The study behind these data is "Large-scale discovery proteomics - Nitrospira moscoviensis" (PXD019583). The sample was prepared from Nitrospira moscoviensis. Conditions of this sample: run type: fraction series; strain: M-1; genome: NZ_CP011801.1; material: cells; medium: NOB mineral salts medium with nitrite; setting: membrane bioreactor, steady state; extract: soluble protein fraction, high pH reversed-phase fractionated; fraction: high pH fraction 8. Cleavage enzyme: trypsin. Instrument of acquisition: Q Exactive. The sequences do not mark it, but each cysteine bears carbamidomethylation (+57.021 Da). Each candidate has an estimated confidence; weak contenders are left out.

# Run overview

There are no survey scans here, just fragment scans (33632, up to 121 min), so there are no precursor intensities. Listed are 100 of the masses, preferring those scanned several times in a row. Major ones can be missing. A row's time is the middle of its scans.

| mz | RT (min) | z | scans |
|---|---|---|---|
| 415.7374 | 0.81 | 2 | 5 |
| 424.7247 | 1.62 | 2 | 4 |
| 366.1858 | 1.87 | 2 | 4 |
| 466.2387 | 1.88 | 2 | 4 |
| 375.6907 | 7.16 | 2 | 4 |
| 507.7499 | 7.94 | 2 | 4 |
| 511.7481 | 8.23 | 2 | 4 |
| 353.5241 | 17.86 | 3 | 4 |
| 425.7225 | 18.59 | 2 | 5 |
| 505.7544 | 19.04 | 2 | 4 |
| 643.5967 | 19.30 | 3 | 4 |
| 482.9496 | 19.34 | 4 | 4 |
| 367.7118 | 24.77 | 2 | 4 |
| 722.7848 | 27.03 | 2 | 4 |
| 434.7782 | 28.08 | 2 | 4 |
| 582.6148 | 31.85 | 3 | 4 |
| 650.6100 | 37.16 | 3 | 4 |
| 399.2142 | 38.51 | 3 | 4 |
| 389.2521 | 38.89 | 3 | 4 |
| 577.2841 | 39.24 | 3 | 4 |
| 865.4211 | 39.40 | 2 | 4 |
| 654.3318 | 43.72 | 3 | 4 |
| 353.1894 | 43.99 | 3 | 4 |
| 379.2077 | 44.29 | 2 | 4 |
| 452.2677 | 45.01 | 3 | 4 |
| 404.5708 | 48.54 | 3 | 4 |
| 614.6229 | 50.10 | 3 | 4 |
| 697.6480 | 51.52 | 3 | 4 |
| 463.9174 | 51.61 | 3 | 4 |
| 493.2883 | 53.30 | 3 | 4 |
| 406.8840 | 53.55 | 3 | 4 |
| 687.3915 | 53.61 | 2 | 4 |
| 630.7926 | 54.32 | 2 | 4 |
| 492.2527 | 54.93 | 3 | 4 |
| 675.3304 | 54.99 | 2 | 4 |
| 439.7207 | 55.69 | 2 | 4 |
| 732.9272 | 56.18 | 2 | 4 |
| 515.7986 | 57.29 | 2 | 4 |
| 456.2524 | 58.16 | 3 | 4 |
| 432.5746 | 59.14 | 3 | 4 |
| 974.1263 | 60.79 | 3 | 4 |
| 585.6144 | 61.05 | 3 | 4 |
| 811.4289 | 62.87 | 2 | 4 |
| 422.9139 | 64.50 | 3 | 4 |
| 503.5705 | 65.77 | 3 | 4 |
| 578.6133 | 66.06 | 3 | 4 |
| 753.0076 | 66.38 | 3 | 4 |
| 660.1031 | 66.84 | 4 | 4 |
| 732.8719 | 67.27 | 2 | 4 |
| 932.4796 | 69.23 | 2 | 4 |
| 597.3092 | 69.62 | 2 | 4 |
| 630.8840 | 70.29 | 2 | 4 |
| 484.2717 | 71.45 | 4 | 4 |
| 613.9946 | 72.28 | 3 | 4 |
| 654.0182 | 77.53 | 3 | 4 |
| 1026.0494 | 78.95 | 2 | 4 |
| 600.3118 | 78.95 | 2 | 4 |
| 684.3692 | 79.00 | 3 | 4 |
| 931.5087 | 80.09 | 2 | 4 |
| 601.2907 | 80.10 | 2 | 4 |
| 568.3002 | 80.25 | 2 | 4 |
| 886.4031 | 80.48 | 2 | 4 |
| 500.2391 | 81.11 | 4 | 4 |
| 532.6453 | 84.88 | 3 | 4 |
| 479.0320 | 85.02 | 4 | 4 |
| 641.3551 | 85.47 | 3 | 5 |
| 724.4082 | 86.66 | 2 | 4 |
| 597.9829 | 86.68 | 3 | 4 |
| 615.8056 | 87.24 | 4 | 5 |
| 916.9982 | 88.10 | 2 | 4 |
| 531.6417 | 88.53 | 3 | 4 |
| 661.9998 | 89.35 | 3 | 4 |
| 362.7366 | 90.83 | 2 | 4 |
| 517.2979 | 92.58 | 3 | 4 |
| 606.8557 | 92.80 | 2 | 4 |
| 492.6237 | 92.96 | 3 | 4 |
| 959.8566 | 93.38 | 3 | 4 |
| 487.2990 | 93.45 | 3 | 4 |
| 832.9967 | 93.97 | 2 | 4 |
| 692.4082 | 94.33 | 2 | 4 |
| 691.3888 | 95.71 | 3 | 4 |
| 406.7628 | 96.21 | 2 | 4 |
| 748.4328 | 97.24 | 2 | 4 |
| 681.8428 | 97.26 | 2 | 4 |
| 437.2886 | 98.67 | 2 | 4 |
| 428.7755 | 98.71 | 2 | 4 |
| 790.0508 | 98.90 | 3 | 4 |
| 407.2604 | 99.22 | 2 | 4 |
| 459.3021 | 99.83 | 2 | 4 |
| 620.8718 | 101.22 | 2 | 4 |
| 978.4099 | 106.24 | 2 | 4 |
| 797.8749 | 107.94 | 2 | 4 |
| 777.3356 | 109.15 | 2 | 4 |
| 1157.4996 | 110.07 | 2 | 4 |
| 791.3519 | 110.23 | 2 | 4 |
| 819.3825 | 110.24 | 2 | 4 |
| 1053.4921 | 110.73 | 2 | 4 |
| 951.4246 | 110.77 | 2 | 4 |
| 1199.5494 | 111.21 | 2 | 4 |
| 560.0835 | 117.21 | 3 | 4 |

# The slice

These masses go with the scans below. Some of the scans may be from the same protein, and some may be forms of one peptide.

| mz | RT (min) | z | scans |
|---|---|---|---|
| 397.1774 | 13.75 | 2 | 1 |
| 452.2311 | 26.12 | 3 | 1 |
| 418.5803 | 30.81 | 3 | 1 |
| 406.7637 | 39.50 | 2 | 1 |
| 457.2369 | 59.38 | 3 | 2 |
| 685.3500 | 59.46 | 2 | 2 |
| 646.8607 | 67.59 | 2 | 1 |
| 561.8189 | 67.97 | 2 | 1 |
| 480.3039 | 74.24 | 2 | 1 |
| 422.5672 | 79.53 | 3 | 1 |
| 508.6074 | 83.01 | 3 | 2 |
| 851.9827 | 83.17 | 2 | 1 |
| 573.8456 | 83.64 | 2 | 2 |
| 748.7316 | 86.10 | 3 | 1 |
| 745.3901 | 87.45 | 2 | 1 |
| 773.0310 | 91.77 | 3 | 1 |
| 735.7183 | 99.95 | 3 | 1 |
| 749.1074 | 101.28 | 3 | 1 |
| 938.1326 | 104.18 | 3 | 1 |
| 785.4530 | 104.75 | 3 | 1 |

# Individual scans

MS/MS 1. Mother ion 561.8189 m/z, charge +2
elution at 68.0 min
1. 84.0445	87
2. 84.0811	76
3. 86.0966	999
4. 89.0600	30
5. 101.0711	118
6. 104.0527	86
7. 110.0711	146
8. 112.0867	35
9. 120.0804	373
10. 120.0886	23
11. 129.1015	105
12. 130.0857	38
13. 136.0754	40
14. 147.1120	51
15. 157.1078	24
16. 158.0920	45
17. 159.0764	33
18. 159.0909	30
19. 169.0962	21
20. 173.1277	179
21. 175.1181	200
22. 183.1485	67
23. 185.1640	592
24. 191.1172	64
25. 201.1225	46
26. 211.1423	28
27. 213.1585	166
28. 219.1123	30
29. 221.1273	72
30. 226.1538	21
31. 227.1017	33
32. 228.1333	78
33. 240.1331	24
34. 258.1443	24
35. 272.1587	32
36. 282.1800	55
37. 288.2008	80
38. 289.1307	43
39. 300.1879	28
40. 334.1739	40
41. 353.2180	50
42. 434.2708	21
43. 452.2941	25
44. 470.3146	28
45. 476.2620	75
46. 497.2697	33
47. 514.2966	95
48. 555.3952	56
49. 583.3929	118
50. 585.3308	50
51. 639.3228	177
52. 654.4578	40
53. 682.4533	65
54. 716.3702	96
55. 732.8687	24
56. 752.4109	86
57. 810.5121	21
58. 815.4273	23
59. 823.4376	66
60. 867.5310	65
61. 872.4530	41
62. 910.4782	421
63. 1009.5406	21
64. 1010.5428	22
Top hit: LVSAIYGLMR - 99%
Protein: Glycosyltransferase (NITMOv2_3402, A0A0K2GG13)
Identified fragments: L/I immonium at 86.0966, M immonium at 104.0527, R-NH3 immonium at 112.0867, Y immonium at 136.0754, y1-H2O at 157.1078, y1-NH3 at 158.0920, int(SA) at 159.0764, y1 at 175.1181, a2 at 185.1640, b2 at 213.1585, int(VSA-H2O) at 240.1331, int(VSA) at 258.1443, int(SAI) at 272.1587, b3-H2O at 282.1800, y2-NH3 at 289.1307, b3 at 300.1879, int(IYG) at 334.1739, b4-H2O at 353.2180, y4 at 476.2620, y5 at 639.3228, y6 at 752.4109, y7 at 823.4376, y8 at 910.4782, y9 at 1009.5406, y9+i at 1010.5428

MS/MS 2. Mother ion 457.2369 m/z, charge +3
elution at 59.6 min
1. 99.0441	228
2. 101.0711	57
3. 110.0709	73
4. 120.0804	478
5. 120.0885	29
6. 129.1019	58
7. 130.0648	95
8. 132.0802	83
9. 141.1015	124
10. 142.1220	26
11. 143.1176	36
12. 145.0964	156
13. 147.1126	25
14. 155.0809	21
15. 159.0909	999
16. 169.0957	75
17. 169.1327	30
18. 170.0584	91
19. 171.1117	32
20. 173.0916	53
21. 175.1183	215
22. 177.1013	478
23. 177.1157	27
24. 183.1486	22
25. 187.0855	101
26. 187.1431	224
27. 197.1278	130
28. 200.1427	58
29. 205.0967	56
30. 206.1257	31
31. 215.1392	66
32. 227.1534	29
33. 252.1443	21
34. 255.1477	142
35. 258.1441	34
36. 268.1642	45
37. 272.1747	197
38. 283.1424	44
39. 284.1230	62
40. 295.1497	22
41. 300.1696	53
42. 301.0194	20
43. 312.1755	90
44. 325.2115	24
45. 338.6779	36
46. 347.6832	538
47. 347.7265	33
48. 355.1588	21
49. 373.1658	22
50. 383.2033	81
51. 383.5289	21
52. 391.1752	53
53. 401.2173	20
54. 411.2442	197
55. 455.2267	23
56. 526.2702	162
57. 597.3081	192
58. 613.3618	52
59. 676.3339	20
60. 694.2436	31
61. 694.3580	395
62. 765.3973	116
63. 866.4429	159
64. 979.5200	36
Top hit: GFWLTAPADVHR - 99%
Protein: Polymerase nucleotidyl transferase domain-containing protein (NITMOv2_1696, A0A0K2GAX1)
Identified fragments: H immonium at 110.0709, F immonium at 120.0804, int(AP-CO) at 141.1015, int(TA-CO) at 145.0964, int(TA-H2O) at 155.0809, W immonium at 159.0909, int(AP) at 169.0957, int(TA) at 173.0916, y1 at 175.1183, a2 at 177.1013, b2-H2O at 187.0855, int(LT-CO) at 187.1431, int(LT-H2O) at 197.1278, b2 at 205.0967, y3^2 at 206.1257, int(LT) at 215.1392, int(WL-CO) at 272.1747, int(PAD) at 284.1230, y2-NH3 at 295.1497, int(WL) at 300.1696, y2 at 312.1755, y6-H2O^2 at 338.6779, y6^2 at 347.6832, int(APAD) at 355.1588, b3-H2O at 373.1658, y7^2 at 383.2033, b3 at 391.1752, int(WLT) at 401.2173, y3 at 411.2442, y4 at 526.2702, y5 at 597.3081, b6 at 676.3339, y6 at 694.3580, y7 at 765.3973, y8 at 866.4429, y9 at 979.5200

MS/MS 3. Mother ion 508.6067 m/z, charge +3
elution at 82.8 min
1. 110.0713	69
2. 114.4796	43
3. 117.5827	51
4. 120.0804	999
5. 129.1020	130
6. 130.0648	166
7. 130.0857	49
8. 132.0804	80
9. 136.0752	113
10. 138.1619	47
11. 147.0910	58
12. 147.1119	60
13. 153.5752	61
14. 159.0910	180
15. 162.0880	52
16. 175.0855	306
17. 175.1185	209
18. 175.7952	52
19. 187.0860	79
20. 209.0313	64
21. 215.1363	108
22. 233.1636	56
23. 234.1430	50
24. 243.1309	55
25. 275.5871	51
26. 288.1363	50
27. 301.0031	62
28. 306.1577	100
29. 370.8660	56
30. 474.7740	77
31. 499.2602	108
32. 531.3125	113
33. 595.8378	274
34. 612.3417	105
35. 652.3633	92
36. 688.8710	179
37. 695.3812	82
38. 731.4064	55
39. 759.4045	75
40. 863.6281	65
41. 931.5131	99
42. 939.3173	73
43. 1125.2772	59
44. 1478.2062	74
Top hit: FWEIPRPLFYR - 99%
Protein: Glycosyltransferase (NITMOv2_3402, A0A0K2GG13)
Identified fragments: F immonium at 120.0804, Y immonium at 136.0752, W immonium at 159.0910, y1 at 175.1185, y3^2 at 243.1309, a2 at 306.1577, y7^2 at 474.7740, y8^2 at 531.3125, y9^2 at 595.8378, y10^2 at 688.8710, y5 at 695.3812, y7-NH3 at 931.5131

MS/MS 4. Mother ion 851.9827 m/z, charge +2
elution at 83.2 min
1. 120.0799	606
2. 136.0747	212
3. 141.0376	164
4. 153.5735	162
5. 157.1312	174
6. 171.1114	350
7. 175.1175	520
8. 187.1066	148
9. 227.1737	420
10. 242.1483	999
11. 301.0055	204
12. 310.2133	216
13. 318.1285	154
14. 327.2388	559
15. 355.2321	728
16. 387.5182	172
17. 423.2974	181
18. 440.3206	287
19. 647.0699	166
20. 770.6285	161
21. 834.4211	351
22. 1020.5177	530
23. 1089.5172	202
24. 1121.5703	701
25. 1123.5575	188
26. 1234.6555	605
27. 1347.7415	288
Top hit: LGAILLTSVVNNGQFR as its M+1 isotope - 99%
Protein: histidine kinase (NITMOv2_2894, A0A0K2GEB0)
Identified fragments: F immonium at 120.0799, b2 at 171.1114, y1 at 175.1175, int(SV) at 187.1066, int(IL) at 227.1737, b3 at 242.1483, a4 at 327.2388, b4 at 355.2321, y7 at 834.4211, y9 at 1020.5177, y10 at 1121.5703, y11 at 1234.6555, y12 at 1347.7415

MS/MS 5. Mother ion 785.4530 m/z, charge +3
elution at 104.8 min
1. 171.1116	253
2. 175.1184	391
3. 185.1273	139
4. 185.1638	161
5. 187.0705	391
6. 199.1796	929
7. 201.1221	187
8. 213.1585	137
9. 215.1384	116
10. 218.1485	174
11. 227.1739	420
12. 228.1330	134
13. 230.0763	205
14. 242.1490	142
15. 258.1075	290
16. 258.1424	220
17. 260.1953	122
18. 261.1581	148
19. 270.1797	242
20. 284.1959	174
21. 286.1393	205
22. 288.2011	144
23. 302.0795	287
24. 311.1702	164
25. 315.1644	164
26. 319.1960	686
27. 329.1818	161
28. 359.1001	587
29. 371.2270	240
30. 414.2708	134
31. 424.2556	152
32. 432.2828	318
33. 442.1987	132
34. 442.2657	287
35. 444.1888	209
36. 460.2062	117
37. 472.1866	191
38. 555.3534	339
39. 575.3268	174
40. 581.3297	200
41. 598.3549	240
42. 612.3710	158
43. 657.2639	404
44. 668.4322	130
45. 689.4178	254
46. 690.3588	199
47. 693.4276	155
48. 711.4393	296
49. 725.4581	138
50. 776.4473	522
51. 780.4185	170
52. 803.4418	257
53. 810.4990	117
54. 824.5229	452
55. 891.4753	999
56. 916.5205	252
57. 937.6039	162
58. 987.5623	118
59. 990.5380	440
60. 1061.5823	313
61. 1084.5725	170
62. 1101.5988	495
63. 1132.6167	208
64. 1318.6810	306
Top hit: IISGLALGVLVGEAAVDSGSLITAK - 98%
Protein: Uncharacterized protein (smf, A0A0K2G8W8)
Identified fragments: int(GL) at 171.1116, int(LA) at 185.1273, int(VL-CO) at 185.1638, int(GE) at 187.0705, a2 at 199.1796, y2-NH3 at 201.1221, int(VL) at 213.1585, int(IT) at 215.1384, y2 at 218.1485, b2 at 227.1739, int(GLA) at 242.1490, int(GEA) at 258.1075, int(ISG) at 258.1424, int(LGV) at 270.1797, int(VGE) at 286.1393, y3 at 319.1960, int(SGLA) at 329.1818, b4 at 371.2270, y4-H2O at 414.2708, y4 at 432.2828, b6 at 555.3534, b7 at 668.4322, y7 at 689.4178, b8 at 725.4581, y8 at 776.4473, b9 at 824.5229, y9 at 891.4753, b10 at 937.6039, y10 at 990.5380, y11 at 1061.5823, y12 at 1132.6167, y14 at 1318.6810

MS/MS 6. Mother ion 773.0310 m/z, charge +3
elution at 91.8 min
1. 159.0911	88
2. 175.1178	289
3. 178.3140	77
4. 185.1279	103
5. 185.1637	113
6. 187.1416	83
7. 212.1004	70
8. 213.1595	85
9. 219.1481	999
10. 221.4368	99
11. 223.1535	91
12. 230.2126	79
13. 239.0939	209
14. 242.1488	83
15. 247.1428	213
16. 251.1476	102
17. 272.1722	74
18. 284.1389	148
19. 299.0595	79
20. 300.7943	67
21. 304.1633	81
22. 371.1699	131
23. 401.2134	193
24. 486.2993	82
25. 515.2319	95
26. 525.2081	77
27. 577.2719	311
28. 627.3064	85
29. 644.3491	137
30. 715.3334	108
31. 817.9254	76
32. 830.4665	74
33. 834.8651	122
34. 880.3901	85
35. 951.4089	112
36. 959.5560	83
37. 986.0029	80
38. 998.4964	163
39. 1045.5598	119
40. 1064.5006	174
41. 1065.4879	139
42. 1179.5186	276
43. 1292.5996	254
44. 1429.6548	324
Top hit: FVGDSPWVHLDIASTDWSER - 99%
Protein: Probable cytosol aminopeptidase (pepA, A0A0K2G6Y2)
Identified fragments: W immonium at 159.0911, y1 at 175.1178, int(IA) at 185.1279, a2 at 219.1481, int(HL-CO) at 223.1535, b2 at 247.1428, int(HL) at 251.1476, int(PW) at 284.1389, b3 at 304.1633, int(SPW) at 371.1699, y4 at 577.2719, y12^2 at 715.3334, y8 at 951.4089, y9 at 1064.5006, y10 at 1179.5186, y11 at 1292.5996, y12 at 1429.6548

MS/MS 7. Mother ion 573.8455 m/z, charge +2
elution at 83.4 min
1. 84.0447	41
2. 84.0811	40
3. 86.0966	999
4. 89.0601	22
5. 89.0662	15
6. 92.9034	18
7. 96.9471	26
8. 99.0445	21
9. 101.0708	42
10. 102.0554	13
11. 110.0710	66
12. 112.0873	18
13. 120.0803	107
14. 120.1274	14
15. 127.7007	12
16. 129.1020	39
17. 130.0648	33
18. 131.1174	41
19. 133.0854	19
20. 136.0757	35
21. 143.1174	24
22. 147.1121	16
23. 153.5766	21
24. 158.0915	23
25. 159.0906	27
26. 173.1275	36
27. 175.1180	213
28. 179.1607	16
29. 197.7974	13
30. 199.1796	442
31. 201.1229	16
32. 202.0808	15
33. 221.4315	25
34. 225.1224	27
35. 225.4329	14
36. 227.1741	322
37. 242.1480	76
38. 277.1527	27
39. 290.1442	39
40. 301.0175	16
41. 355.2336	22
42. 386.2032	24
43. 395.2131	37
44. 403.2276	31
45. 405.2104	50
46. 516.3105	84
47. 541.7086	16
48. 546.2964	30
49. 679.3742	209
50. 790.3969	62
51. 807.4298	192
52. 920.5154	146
Top hit: LLIQYLIDR - 99%
Protein: Probable cytosol aminopeptidase (pepA, A0A0K2G6Y2)
Identified fragments: Q-NH3 immonium at 84.0447, L/I immonium at 86.0966, Q immonium at 101.0708, R-NH3 immonium at 112.0873, Y immonium at 136.0757, y1-NH3 at 158.0915, y1 at 175.1180, a2 at 199.1796, b2 at 227.1741, int(IQ) at 242.1480, int(YL) at 277.1527, y2 at 290.1442, int(LIQ) at 355.2336, y3-NH3 at 386.2032, y6-H2O^2 at 395.2131, y3 at 403.2276, int(IQY) at 405.2104, y4 at 516.3105, y5 at 679.3742, y6 at 807.4298, y7 at 920.5154

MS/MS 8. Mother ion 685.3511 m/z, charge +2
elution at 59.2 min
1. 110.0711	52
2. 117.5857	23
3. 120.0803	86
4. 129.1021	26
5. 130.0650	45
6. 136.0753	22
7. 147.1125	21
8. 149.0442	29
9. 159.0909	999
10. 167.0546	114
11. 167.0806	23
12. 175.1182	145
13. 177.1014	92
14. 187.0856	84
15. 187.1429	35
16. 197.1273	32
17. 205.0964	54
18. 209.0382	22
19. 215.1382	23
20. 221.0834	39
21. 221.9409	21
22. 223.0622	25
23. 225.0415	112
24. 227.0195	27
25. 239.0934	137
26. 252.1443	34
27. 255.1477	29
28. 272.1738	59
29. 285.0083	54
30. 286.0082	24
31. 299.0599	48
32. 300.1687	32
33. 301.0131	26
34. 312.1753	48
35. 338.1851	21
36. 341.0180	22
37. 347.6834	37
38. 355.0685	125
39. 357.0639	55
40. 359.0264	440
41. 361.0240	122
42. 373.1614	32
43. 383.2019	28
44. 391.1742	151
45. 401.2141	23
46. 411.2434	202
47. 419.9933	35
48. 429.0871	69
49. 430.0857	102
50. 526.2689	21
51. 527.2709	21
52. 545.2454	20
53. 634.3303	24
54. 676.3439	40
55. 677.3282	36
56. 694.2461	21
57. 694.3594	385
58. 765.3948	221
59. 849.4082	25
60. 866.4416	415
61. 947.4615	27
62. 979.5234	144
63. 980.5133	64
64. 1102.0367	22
The same neutral mass as scan 2, at another charge and at about the same time. Shared peaks include that scan's y3, y4, y6, y6^2, y7, y7^2, y8 and y9.
Top hit: GFWLTAPADVHR - 99%
Protein: Polymerase nucleotidyl transferase domain-containing protein (NITMOv2_1696, A0A0K2GAX1)
Identified fragments: H immonium at 110.0711, F immonium at 120.0803, W immonium at 159.0909, y1 at 175.1182, a2 at 177.1014, b2-H2O at 187.0856, int(LT-CO) at 187.1429, int(LT-H2O) at 197.1273, b2 at 205.0964, int(LT) at 215.1382, int(WL-CO) at 272.1738, int(WL) at 300.1687, y2 at 312.1753, y6^2 at 347.6834, b3-H2O at 373.1614, y7^2 at 383.2019, b3 at 391.1742, int(WLT) at 401.2141, y3 at 411.2434, y4 at 526.2689, b6 at 676.3439, y6-NH3 at 677.3282, y6 at 694.3594, y7 at 765.3948, y8-NH3 at 849.4082, y8 at 866.4416, y9 at 979.5234

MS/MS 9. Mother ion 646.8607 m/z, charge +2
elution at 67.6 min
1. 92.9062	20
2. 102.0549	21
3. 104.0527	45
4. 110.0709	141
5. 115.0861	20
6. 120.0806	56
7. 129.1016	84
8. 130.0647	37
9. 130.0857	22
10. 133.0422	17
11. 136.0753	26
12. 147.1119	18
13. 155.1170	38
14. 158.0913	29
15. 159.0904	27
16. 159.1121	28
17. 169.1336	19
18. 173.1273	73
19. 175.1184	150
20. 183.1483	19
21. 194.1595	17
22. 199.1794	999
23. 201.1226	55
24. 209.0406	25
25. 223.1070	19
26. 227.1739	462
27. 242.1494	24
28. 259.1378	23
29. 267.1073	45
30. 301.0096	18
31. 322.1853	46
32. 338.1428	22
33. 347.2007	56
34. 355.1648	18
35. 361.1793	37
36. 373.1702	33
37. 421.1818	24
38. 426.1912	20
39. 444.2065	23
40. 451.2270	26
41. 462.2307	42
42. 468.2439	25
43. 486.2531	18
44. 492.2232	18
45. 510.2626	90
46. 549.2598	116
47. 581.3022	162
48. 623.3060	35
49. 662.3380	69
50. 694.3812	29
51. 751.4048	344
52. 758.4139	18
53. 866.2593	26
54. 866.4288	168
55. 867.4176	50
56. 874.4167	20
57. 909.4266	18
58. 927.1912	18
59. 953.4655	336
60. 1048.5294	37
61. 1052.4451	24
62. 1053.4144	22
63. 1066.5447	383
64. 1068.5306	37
Top hit: LILSDGLAYATR - 99%
Protein: Probable cytosol aminopeptidase (pepA, A0A0K2G6Y2)
Identified fragments: Y immonium at 136.0753, y1-NH3 at 158.0913, int(LS-CO) at 173.1273, y1 at 175.1184, a2 at 199.1794, int(LS) at 201.1226, b2 at 227.1739, int(GLA) at 242.1494, y2-NH3 at 259.1378, y3 at 347.2007, int(LSDG) at 373.1702, y4 at 510.2626, y5 at 581.3022, y6 at 694.3812, y7 at 751.4048, y8 at 866.4288, y9 at 953.4655, y10-H2O at 1048.5294, y10 at 1066.5447
Probably co-isolated: LAHEATPNPDDRELDMLLSTGER (4+, m/z 645.81): b3 at 322.1853, y3 at 361.1793, b4 at 451.2270, y4 at 462.2307, y5 at 549.2598, b6 at 623.3060, y6 at 662.3380

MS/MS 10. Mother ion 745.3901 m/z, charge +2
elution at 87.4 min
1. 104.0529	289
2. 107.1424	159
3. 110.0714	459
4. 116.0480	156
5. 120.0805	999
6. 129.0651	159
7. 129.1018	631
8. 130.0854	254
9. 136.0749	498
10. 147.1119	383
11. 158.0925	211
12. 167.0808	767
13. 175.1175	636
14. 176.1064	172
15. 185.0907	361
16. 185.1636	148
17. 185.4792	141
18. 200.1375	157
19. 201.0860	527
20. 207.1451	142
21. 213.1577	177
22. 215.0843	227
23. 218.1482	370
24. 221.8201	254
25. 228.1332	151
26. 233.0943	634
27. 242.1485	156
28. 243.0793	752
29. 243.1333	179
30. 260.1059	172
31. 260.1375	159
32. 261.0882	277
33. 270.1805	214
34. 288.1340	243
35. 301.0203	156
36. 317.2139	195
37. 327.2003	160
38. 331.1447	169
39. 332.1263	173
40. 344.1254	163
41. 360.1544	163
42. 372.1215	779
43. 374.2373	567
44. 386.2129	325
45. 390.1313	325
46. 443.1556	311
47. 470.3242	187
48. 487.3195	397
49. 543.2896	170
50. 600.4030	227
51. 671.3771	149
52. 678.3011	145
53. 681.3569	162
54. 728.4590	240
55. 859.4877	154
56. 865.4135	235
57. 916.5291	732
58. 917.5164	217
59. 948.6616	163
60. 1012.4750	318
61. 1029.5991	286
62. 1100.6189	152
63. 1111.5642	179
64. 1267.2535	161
Top hit: EMEALGMGALLGVAK - 99%
Protein: Probable cytosol aminopeptidase (pepA, A0A0K2G6Y2)
Identified fragments: M immonium at 104.0529, y1-H2O at 129.1018, y1-NH3 at 130.0854, y1 at 147.1119, y2-H2O at 200.1375, y2 at 218.1482, int(GVA) at 228.1332, a2 at 233.0943, int(ALG) at 242.1485, b2-H2O at 243.0793, int(MGA) at 260.1059, b2 at 261.0882, int(LGV) at 270.1805, y3 at 317.2139, int(MEA) at 332.1263, b3-H2O at 372.1215, y4 at 374.2373, b3 at 390.1313, b4-H2O at 443.1556, y5 at 487.3195, y6 at 600.4030, y8 at 728.4590, y10 at 916.5291, y11 at 1029.5991

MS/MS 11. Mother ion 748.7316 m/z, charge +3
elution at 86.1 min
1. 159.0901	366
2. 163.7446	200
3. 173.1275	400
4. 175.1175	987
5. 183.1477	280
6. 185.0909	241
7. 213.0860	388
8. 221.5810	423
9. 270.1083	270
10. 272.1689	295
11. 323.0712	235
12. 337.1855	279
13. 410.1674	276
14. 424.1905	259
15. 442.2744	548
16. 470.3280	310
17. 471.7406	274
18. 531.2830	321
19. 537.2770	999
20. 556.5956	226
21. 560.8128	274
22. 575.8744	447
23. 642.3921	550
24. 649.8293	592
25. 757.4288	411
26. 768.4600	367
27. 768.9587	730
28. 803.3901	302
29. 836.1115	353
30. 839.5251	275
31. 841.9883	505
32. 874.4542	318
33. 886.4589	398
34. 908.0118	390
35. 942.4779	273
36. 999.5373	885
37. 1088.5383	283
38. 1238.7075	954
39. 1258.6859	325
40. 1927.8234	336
Top hit: AHGSAIPPAACLVIEDSLPGIR - 90%
Protein: Putative beta-phosphoglucomutase (NITMOv2_1428, A0A0K2GA83)
Identified fragments: y1 at 175.1175, int(PPAA) at 337.1855, b5 at 424.1905, y4 at 442.2744, b6 at 537.2770, y6 at 642.3921, y7 at 757.4288, y8 at 886.4589, y9 at 999.5373

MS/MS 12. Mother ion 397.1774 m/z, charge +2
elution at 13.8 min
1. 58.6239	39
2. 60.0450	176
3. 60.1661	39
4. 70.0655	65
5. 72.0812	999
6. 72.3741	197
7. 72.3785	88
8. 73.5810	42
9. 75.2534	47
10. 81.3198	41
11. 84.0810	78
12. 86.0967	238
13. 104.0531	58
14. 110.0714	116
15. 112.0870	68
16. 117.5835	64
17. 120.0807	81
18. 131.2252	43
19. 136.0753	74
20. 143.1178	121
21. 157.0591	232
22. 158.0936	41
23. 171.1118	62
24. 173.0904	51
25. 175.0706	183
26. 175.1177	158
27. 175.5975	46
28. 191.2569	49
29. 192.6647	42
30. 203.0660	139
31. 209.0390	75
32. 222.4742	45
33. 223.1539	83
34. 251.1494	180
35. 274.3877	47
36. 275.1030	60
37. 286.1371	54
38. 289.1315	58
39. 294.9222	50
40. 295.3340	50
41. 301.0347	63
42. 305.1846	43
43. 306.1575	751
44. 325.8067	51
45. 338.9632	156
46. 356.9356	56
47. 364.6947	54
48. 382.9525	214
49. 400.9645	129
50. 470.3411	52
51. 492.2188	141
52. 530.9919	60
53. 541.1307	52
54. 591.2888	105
Top hit: SDVADMR - 98%
Protein: Probable cytosol aminopeptidase (pepA, A0A0K2G6Y2)
Identified fragments: a1 at 60.0450, V immonium at 72.0812, M immonium at 104.0531, R-NH3 immonium at 112.0870, int(VA-CO) at 143.1178, y1-NH3 at 158.0936, int(VA) at 171.1118, a2 at 175.0706, y1 at 175.1177, b2 at 203.0660, int(DVA) at 286.1371, y2-NH3 at 289.1315, y2 at 306.1575, y4 at 492.2188, y5 at 591.2888

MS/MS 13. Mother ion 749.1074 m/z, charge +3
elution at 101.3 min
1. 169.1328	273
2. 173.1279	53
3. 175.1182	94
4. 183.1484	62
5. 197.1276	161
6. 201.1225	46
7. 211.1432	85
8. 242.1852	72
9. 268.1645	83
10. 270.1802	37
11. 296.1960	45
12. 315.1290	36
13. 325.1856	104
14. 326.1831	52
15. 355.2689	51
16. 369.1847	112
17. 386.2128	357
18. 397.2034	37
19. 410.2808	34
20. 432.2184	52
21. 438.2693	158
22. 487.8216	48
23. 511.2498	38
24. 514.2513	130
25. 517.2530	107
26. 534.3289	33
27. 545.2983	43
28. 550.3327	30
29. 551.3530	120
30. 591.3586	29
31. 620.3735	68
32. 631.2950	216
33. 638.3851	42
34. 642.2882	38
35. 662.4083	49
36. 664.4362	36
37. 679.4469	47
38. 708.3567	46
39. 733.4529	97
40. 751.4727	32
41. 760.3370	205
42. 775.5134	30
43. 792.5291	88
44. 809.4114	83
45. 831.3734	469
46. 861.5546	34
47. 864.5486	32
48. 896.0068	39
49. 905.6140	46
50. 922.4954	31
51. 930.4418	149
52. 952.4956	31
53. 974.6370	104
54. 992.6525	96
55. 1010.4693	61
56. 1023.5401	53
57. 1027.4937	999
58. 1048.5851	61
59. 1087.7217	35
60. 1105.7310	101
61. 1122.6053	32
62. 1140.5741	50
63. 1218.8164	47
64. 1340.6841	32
Top hit: LKLPLNLISILPVAENMPGGR - 99%
Protein: Probable cytosol aminopeptidase (pepA, A0A0K2G6Y2)
Identified fragments: b3-H2O^2 at 169.1328, int(IS-CO) at 173.1279, y1 at 175.1182, int(LP-CO) at 183.1484, int(PV) at 197.1276, int(IS) at 201.1225, int(LP) at 211.1432, b2 at 242.1852, int(PVA) at 268.1645, int(AEN) at 315.1290, int(PLN) at 325.1856, b3 at 355.2689, y4-NH3 at 369.1847, y4 at 386.2128, int(PVAE) at 397.2034, int(LPLN) at 438.2693, b9-H2O^2 at 487.8216, int(PVAEN) at 511.2498, y10^2 at 514.2513, y5 at 517.2530, int(PLNLI) at 551.3530, y6 at 631.2950, int(PLNLIS) at 638.3851, int(PVAENM) at 642.2882, b6 at 679.4469, y7 at 760.3370, b7 at 792.5291, y8 at 831.3734, b8 at 905.6140, y9 at 930.4418, b9-H2O at 974.6370, b9 at 992.6525, y10-NH3 at 1010.4693, y10 at 1027.4937, b10-H2O at 1087.7217, b10 at 1105.7310, y11 at 1140.5741, b11 at 1218.8164, y13 at 1340.6841

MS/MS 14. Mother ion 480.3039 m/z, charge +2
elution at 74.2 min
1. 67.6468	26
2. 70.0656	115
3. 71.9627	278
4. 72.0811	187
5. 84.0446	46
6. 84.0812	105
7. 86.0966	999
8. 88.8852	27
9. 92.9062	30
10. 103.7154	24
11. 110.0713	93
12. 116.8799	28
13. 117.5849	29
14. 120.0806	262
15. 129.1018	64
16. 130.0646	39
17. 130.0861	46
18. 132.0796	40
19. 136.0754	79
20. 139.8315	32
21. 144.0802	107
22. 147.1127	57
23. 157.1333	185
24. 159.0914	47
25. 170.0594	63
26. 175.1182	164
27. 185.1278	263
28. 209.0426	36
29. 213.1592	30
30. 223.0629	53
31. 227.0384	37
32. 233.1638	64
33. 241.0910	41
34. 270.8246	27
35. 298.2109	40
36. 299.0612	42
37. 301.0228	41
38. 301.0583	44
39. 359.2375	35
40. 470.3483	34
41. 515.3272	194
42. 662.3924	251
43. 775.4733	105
Top hit: LALFGVLAR - 99%
Protein: Glycosyltransferase (NITMOv2_3402, A0A0K2GG13)
Identified fragments: V immonium at 72.0811, L/I immonium at 86.0966, F immonium at 120.0806, a2 at 157.1333, y1 at 175.1182, b2 at 185.1278, int(VL) at 213.1592, b3 at 298.2109, y3 at 359.2375, y5 at 515.3272, y6 at 662.3924, y7 at 775.4733

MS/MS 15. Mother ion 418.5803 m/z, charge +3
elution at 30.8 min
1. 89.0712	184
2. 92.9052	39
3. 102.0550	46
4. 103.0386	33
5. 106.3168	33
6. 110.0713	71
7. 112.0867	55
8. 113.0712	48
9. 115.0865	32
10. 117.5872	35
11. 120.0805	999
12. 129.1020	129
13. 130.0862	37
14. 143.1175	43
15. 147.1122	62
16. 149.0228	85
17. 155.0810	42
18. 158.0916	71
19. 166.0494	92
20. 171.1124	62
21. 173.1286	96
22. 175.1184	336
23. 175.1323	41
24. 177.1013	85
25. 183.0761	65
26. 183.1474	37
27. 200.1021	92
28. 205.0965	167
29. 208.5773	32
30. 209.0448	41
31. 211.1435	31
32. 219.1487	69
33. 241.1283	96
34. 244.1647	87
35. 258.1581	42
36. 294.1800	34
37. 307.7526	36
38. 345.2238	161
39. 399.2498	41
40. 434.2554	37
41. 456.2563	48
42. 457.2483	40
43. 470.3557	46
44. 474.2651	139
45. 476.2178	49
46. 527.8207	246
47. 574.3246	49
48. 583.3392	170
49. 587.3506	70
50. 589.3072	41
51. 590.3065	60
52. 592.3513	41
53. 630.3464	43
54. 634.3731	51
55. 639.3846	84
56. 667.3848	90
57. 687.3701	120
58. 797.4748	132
Top hit: AQTRPLIEGIR - 99%
Protein: Probable cytosol aminopeptidase (pepA, A0A0K2G6Y2)
Identified fragments: E immonium at 102.0550, R-NH3 immonium at 112.0867, y1-NH3 at 158.0916, y1 at 175.1184, b2-NH3 at 183.0761, b2 at 200.1021, y5^2 at 294.1800, y3 at 345.2238, y7^2 at 399.2498, y4-H2O at 456.2563, b4 at 457.2483, y4 at 474.2651, y9^2 at 527.8207, y10-NH3^2 at 583.3392, y5 at 587.3506, b6 at 667.3848, y7 at 797.4748

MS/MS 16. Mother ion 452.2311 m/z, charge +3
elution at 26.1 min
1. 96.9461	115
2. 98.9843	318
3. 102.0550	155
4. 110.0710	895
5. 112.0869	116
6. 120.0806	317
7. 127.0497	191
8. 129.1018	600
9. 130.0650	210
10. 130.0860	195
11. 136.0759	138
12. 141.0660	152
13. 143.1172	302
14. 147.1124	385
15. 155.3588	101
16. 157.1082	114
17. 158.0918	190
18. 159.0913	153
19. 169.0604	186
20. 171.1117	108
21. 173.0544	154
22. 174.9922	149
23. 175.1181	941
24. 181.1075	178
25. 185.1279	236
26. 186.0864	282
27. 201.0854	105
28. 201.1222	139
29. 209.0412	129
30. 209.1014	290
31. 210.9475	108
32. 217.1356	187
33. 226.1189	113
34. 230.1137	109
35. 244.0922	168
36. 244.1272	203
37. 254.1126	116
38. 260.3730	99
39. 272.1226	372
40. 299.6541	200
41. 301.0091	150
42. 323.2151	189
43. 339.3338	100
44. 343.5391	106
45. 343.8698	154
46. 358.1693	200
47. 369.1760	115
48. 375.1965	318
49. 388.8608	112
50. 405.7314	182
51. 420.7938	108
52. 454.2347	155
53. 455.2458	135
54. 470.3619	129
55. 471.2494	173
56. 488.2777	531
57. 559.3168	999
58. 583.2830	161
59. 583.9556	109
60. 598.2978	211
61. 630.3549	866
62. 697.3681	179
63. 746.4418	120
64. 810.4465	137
Top hit: ANEVMLVHTQGR - 99%
Protein: Probable cytosol aminopeptidase (pepA, A0A0K2G6Y2)
Identified fragments: E immonium at 102.0550, H immonium at 110.0710, R-NH3 immonium at 112.0869, y1-H2O at 157.1082, a2 at 158.0918, b2-NH3 at 169.0604, y1 at 175.1181, b2 at 186.0864, y5^2 at 299.6541, y7^2 at 405.7314, y8^2 at 471.2494, y5 at 598.2978, y6 at 697.3681, y7 at 810.4465

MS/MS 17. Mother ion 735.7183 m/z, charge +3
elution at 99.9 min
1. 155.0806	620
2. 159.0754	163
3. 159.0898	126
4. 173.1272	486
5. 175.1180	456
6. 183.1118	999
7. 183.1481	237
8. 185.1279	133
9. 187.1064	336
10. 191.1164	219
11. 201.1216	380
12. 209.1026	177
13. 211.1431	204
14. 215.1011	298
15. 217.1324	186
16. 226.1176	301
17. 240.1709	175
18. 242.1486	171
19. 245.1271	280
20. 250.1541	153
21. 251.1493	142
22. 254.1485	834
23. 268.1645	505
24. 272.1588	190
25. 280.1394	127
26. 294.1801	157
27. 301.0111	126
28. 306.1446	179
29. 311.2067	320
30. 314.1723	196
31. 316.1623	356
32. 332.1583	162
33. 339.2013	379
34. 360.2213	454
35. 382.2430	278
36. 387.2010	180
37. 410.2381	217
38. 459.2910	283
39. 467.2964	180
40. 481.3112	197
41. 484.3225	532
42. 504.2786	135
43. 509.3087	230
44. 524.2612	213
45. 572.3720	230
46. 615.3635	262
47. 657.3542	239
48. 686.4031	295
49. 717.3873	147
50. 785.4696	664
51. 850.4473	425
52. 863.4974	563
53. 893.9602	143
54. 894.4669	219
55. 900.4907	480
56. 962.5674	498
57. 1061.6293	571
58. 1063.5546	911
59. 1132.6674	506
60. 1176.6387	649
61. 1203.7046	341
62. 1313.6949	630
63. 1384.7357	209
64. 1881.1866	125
Top hit: LSAFSPFAAHLYDVAMPVLR - 99%
Protein: histidine kinase (NITMOv2_2894, A0A0K2GEB0)
Identified fragments: int(SA) at 159.0754, a2 at 173.1272, y1 at 175.1180, b2-H2O at 183.1118, int(DV-CO) at 187.1064, b2 at 201.1216, int(AH) at 209.1026, int(DV) at 215.1011, int(PF-CO) at 217.1324, int(PF) at 245.1271, int(HL) at 251.1493, b3-H2O at 254.1485, b3 at 272.1588, int(AAH) at 280.1394, int(SAF) at 306.1446, int(PFA) at 316.1623, int(FSP) at 332.1583, int(PFAA) at 387.2010, y4-NH3 at 467.2964, y4 at 484.3225, int(PFAAH) at 524.2612, y5 at 615.3635, y11^2 at 657.3542, y6 at 686.4031, y7 at 785.4696, y15^2 at 850.4473, y16^2 at 893.9602, y16^2+i at 894.4669, y8 at 900.4907, y9 at 1063.5546, y10 at 1176.6387, y11 at 1313.6949, y12 at 1384.7357
Probably co-isolated: GPLAAVVYQLVGGVK (2+, m/z 735.93): b2 at 155.0806, b3 at 268.1645, b4 at 339.2013, y4 at 360.2213, b5 at 410.2381, y5 at 459.2910, b6 at 509.3087, y6 at 572.3720, y8 at 863.4974, y9 at 962.5674, y10 at 1061.6293, y11 at 1132.6674, y12 at 1203.7046

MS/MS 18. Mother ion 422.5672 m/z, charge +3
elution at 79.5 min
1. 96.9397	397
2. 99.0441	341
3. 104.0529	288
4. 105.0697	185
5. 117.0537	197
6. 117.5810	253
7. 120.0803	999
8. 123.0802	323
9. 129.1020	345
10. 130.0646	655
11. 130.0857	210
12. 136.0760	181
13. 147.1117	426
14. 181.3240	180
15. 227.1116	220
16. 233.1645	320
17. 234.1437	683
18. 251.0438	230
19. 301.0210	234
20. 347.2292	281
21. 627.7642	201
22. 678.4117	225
Top hit: GGGMITAALFLSK - 90%
Protein: Probable cytosol aminopeptidase (pepA, A0A0K2G6Y2)
Identified fragments: M immonium at 104.0529, F immonium at 120.0803, y1-H2O at 129.1020, y1-NH3 at 130.0857, y1 at 147.1117, y2 at 234.1437, y3 at 347.2292, y6 at 678.4117

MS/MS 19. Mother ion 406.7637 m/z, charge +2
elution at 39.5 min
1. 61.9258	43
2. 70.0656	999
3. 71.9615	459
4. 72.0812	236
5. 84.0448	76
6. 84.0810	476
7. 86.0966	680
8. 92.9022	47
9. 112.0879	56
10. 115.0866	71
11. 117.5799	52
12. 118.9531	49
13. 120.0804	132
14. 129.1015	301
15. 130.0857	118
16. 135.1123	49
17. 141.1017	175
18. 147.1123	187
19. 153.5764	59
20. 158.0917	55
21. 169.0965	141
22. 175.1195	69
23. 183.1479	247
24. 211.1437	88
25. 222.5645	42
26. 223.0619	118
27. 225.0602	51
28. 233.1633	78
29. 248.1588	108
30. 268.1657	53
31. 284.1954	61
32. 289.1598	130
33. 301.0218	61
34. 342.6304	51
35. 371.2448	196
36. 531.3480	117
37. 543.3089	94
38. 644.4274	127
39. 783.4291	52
Top hit: APLGLLTK - 99%
Protein: Glycosyltransferase (NITMOv2_3402, A0A0K2GG13)
Identified fragments: P immonium at 70.0656, K-NH3 immonium at 84.0810, L/I immonium at 86.0966, y1-H2O at 129.1015, y1-NH3 at 130.0857, a2 at 141.1017, y1 at 147.1123, b2 at 169.0965, int(PL-CO) at 183.1479, int(PL) at 211.1437, y2 at 248.1588, int(PLG) at 268.1657, int(LGL) at 284.1954, y7^2 at 371.2448, y5 at 531.3480, y6 at 644.4274

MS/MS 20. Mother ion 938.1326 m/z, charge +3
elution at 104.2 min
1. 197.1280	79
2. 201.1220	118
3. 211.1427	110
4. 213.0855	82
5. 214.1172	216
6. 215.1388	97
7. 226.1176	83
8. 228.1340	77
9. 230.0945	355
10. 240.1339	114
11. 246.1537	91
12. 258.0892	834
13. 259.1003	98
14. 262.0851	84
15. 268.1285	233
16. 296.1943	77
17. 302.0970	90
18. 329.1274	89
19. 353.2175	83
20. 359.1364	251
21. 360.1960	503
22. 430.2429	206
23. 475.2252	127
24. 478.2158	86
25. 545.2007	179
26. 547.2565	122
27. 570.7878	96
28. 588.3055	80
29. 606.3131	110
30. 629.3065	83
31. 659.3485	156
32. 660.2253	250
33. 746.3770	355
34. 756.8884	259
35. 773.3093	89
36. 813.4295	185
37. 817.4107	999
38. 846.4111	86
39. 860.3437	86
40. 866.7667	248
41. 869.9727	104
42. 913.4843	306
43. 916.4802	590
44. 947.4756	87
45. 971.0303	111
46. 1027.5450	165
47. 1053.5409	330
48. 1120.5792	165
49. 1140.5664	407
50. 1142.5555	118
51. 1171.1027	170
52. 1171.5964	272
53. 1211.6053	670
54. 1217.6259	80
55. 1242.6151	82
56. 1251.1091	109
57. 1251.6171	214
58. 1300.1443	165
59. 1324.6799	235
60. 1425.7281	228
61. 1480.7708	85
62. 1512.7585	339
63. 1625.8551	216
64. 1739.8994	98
Top hit: AAAPCTGEDLSILSTIASHVASAIDNAR as its M+1 isotope - 99%
Protein: histidine kinase (NITMOv2_2894, A0A0K2GEB0)
Identified fragments: int(TI-H2O) at 197.1280, int(LS) at 201.1220, b3 at 214.1172, int(TI) at 215.1388, int(PC-CO) at 230.0945, int(AAP) at 240.1339, y2 at 246.1537, int(PC) at 258.0892, int(CT) at 262.0851, int(GED) at 302.0970, int(APC) at 329.1274, int(PCT) at 359.1364, y3 at 360.1960, y4 at 475.2252, int(PCTGE) at 545.2007, y11^2 at 570.7878, y5 at 588.3055, y12^2 at 606.3131, y6 at 659.3485, int(PCTGED) at 660.2253, y7 at 746.3770, y15^2 at 756.8884, y16^2 at 813.4295, y8 at 817.4107, y25^3 at 866.7667, y17^2 at 869.9727, y18^2 at 913.4843, y9 at 916.4802, y20^2 at 1027.5450, y10 at 1053.5409, y22^2 at 1120.5792, y11 at 1140.5664, y23^2 at 1171.1027, y23^2+i at 1171.5964, y12 at 1211.6053, y24-NH3^2 at 1242.6151, y24^2 at 1251.1091, y24^2+i at 1251.6171, y13 at 1324.6799, y14 at 1425.7281, y15 at 1512.7585, y16 at 1625.8551

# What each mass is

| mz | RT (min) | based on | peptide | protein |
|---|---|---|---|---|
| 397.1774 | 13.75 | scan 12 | SDVADMR | pepA |
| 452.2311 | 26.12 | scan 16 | ANEVMLVHTQGR | pepA |
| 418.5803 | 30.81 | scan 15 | AQTRPLIEGIR | pepA |
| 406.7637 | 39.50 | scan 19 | APLGLLTK | Glycosyltransferase (A0A0K2GG13) |
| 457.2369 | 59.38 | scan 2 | GFWLTAPADVHR | Polymerase nucleotidyl transferase domain-containing protein (A0A0K2GAX1) |
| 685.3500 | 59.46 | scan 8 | GFWLTAPADVHR | Polymerase nucleotidyl transferase domain-containing protein (A0A0K2GAX1) |
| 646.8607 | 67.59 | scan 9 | LILSDGLAYATR | pepA |
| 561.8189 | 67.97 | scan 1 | LVSAIYGLMR | Glycosyltransferase (A0A0K2GG13) |
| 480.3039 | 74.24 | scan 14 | LALFGVLAR | Glycosyltransferase (A0A0K2GG13) |
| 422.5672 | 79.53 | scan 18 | GGGMITAALFLSK | pepA |
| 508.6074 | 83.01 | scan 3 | FWEIPRPLFYR | Glycosyltransferase (A0A0K2GG13) |
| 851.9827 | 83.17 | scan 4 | LGAILLTSVVNNGQFR as its M+1 isotope | histidine kinase (A0A0K2GEB0) |
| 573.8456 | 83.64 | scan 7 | LLIQYLIDR | pepA |
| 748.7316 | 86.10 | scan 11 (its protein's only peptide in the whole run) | AHGSAIPPAACLVIEDSLPGIR | Putative beta-phosphoglucomutase (A0A0K2GA83) (rests on one peptide) |
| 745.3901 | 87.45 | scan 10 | EMEALGMGALLGVAK | pepA |
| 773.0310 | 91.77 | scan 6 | FVGDSPWVHLDIASTDWSER | pepA |
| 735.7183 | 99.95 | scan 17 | LSAFSPFAAHLYDVAMPVLR | histidine kinase (A0A0K2GEB0) |
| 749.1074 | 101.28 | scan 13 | LKLPLNLISILPVAENMPGGR | pepA |
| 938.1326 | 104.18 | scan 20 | AAAPCTGEDLSILSTIASHVASAIDNAR as its M+1 isotope | histidine kinase (A0A0K2GEB0) |
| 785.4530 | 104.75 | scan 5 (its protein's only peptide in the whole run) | IISGLALGVLVGEAAVDSGSLITAK | smf (rests on one peptide) |

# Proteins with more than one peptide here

- Scans 1, 3, 14 and 19: 4 peptides of Glycosyltransferase (NITMOv2_3402, A0A0K2GG13). These scans cover residues 163-172, 202-212 and 258-274 of its 319 residues.
- Scans 4, 17 and 20: 3 peptides of histidine kinase (NITMOv2_2894, A0A0K2GEB0). These scans cover residues 62-77, 178-197 and 474-501 of its 780 residues.
- Scans 6, 7, 9, 10, 12, 13, 15, 16 and 18: 9 peptides of Probable cytosol aminopeptidase (pepA, A0A0K2G6Y2). These scans cover residues 60-71, 167-177, 227-241, 310-330, 357-368, 432-438, 444-476 and 492-500 of its 502 residues.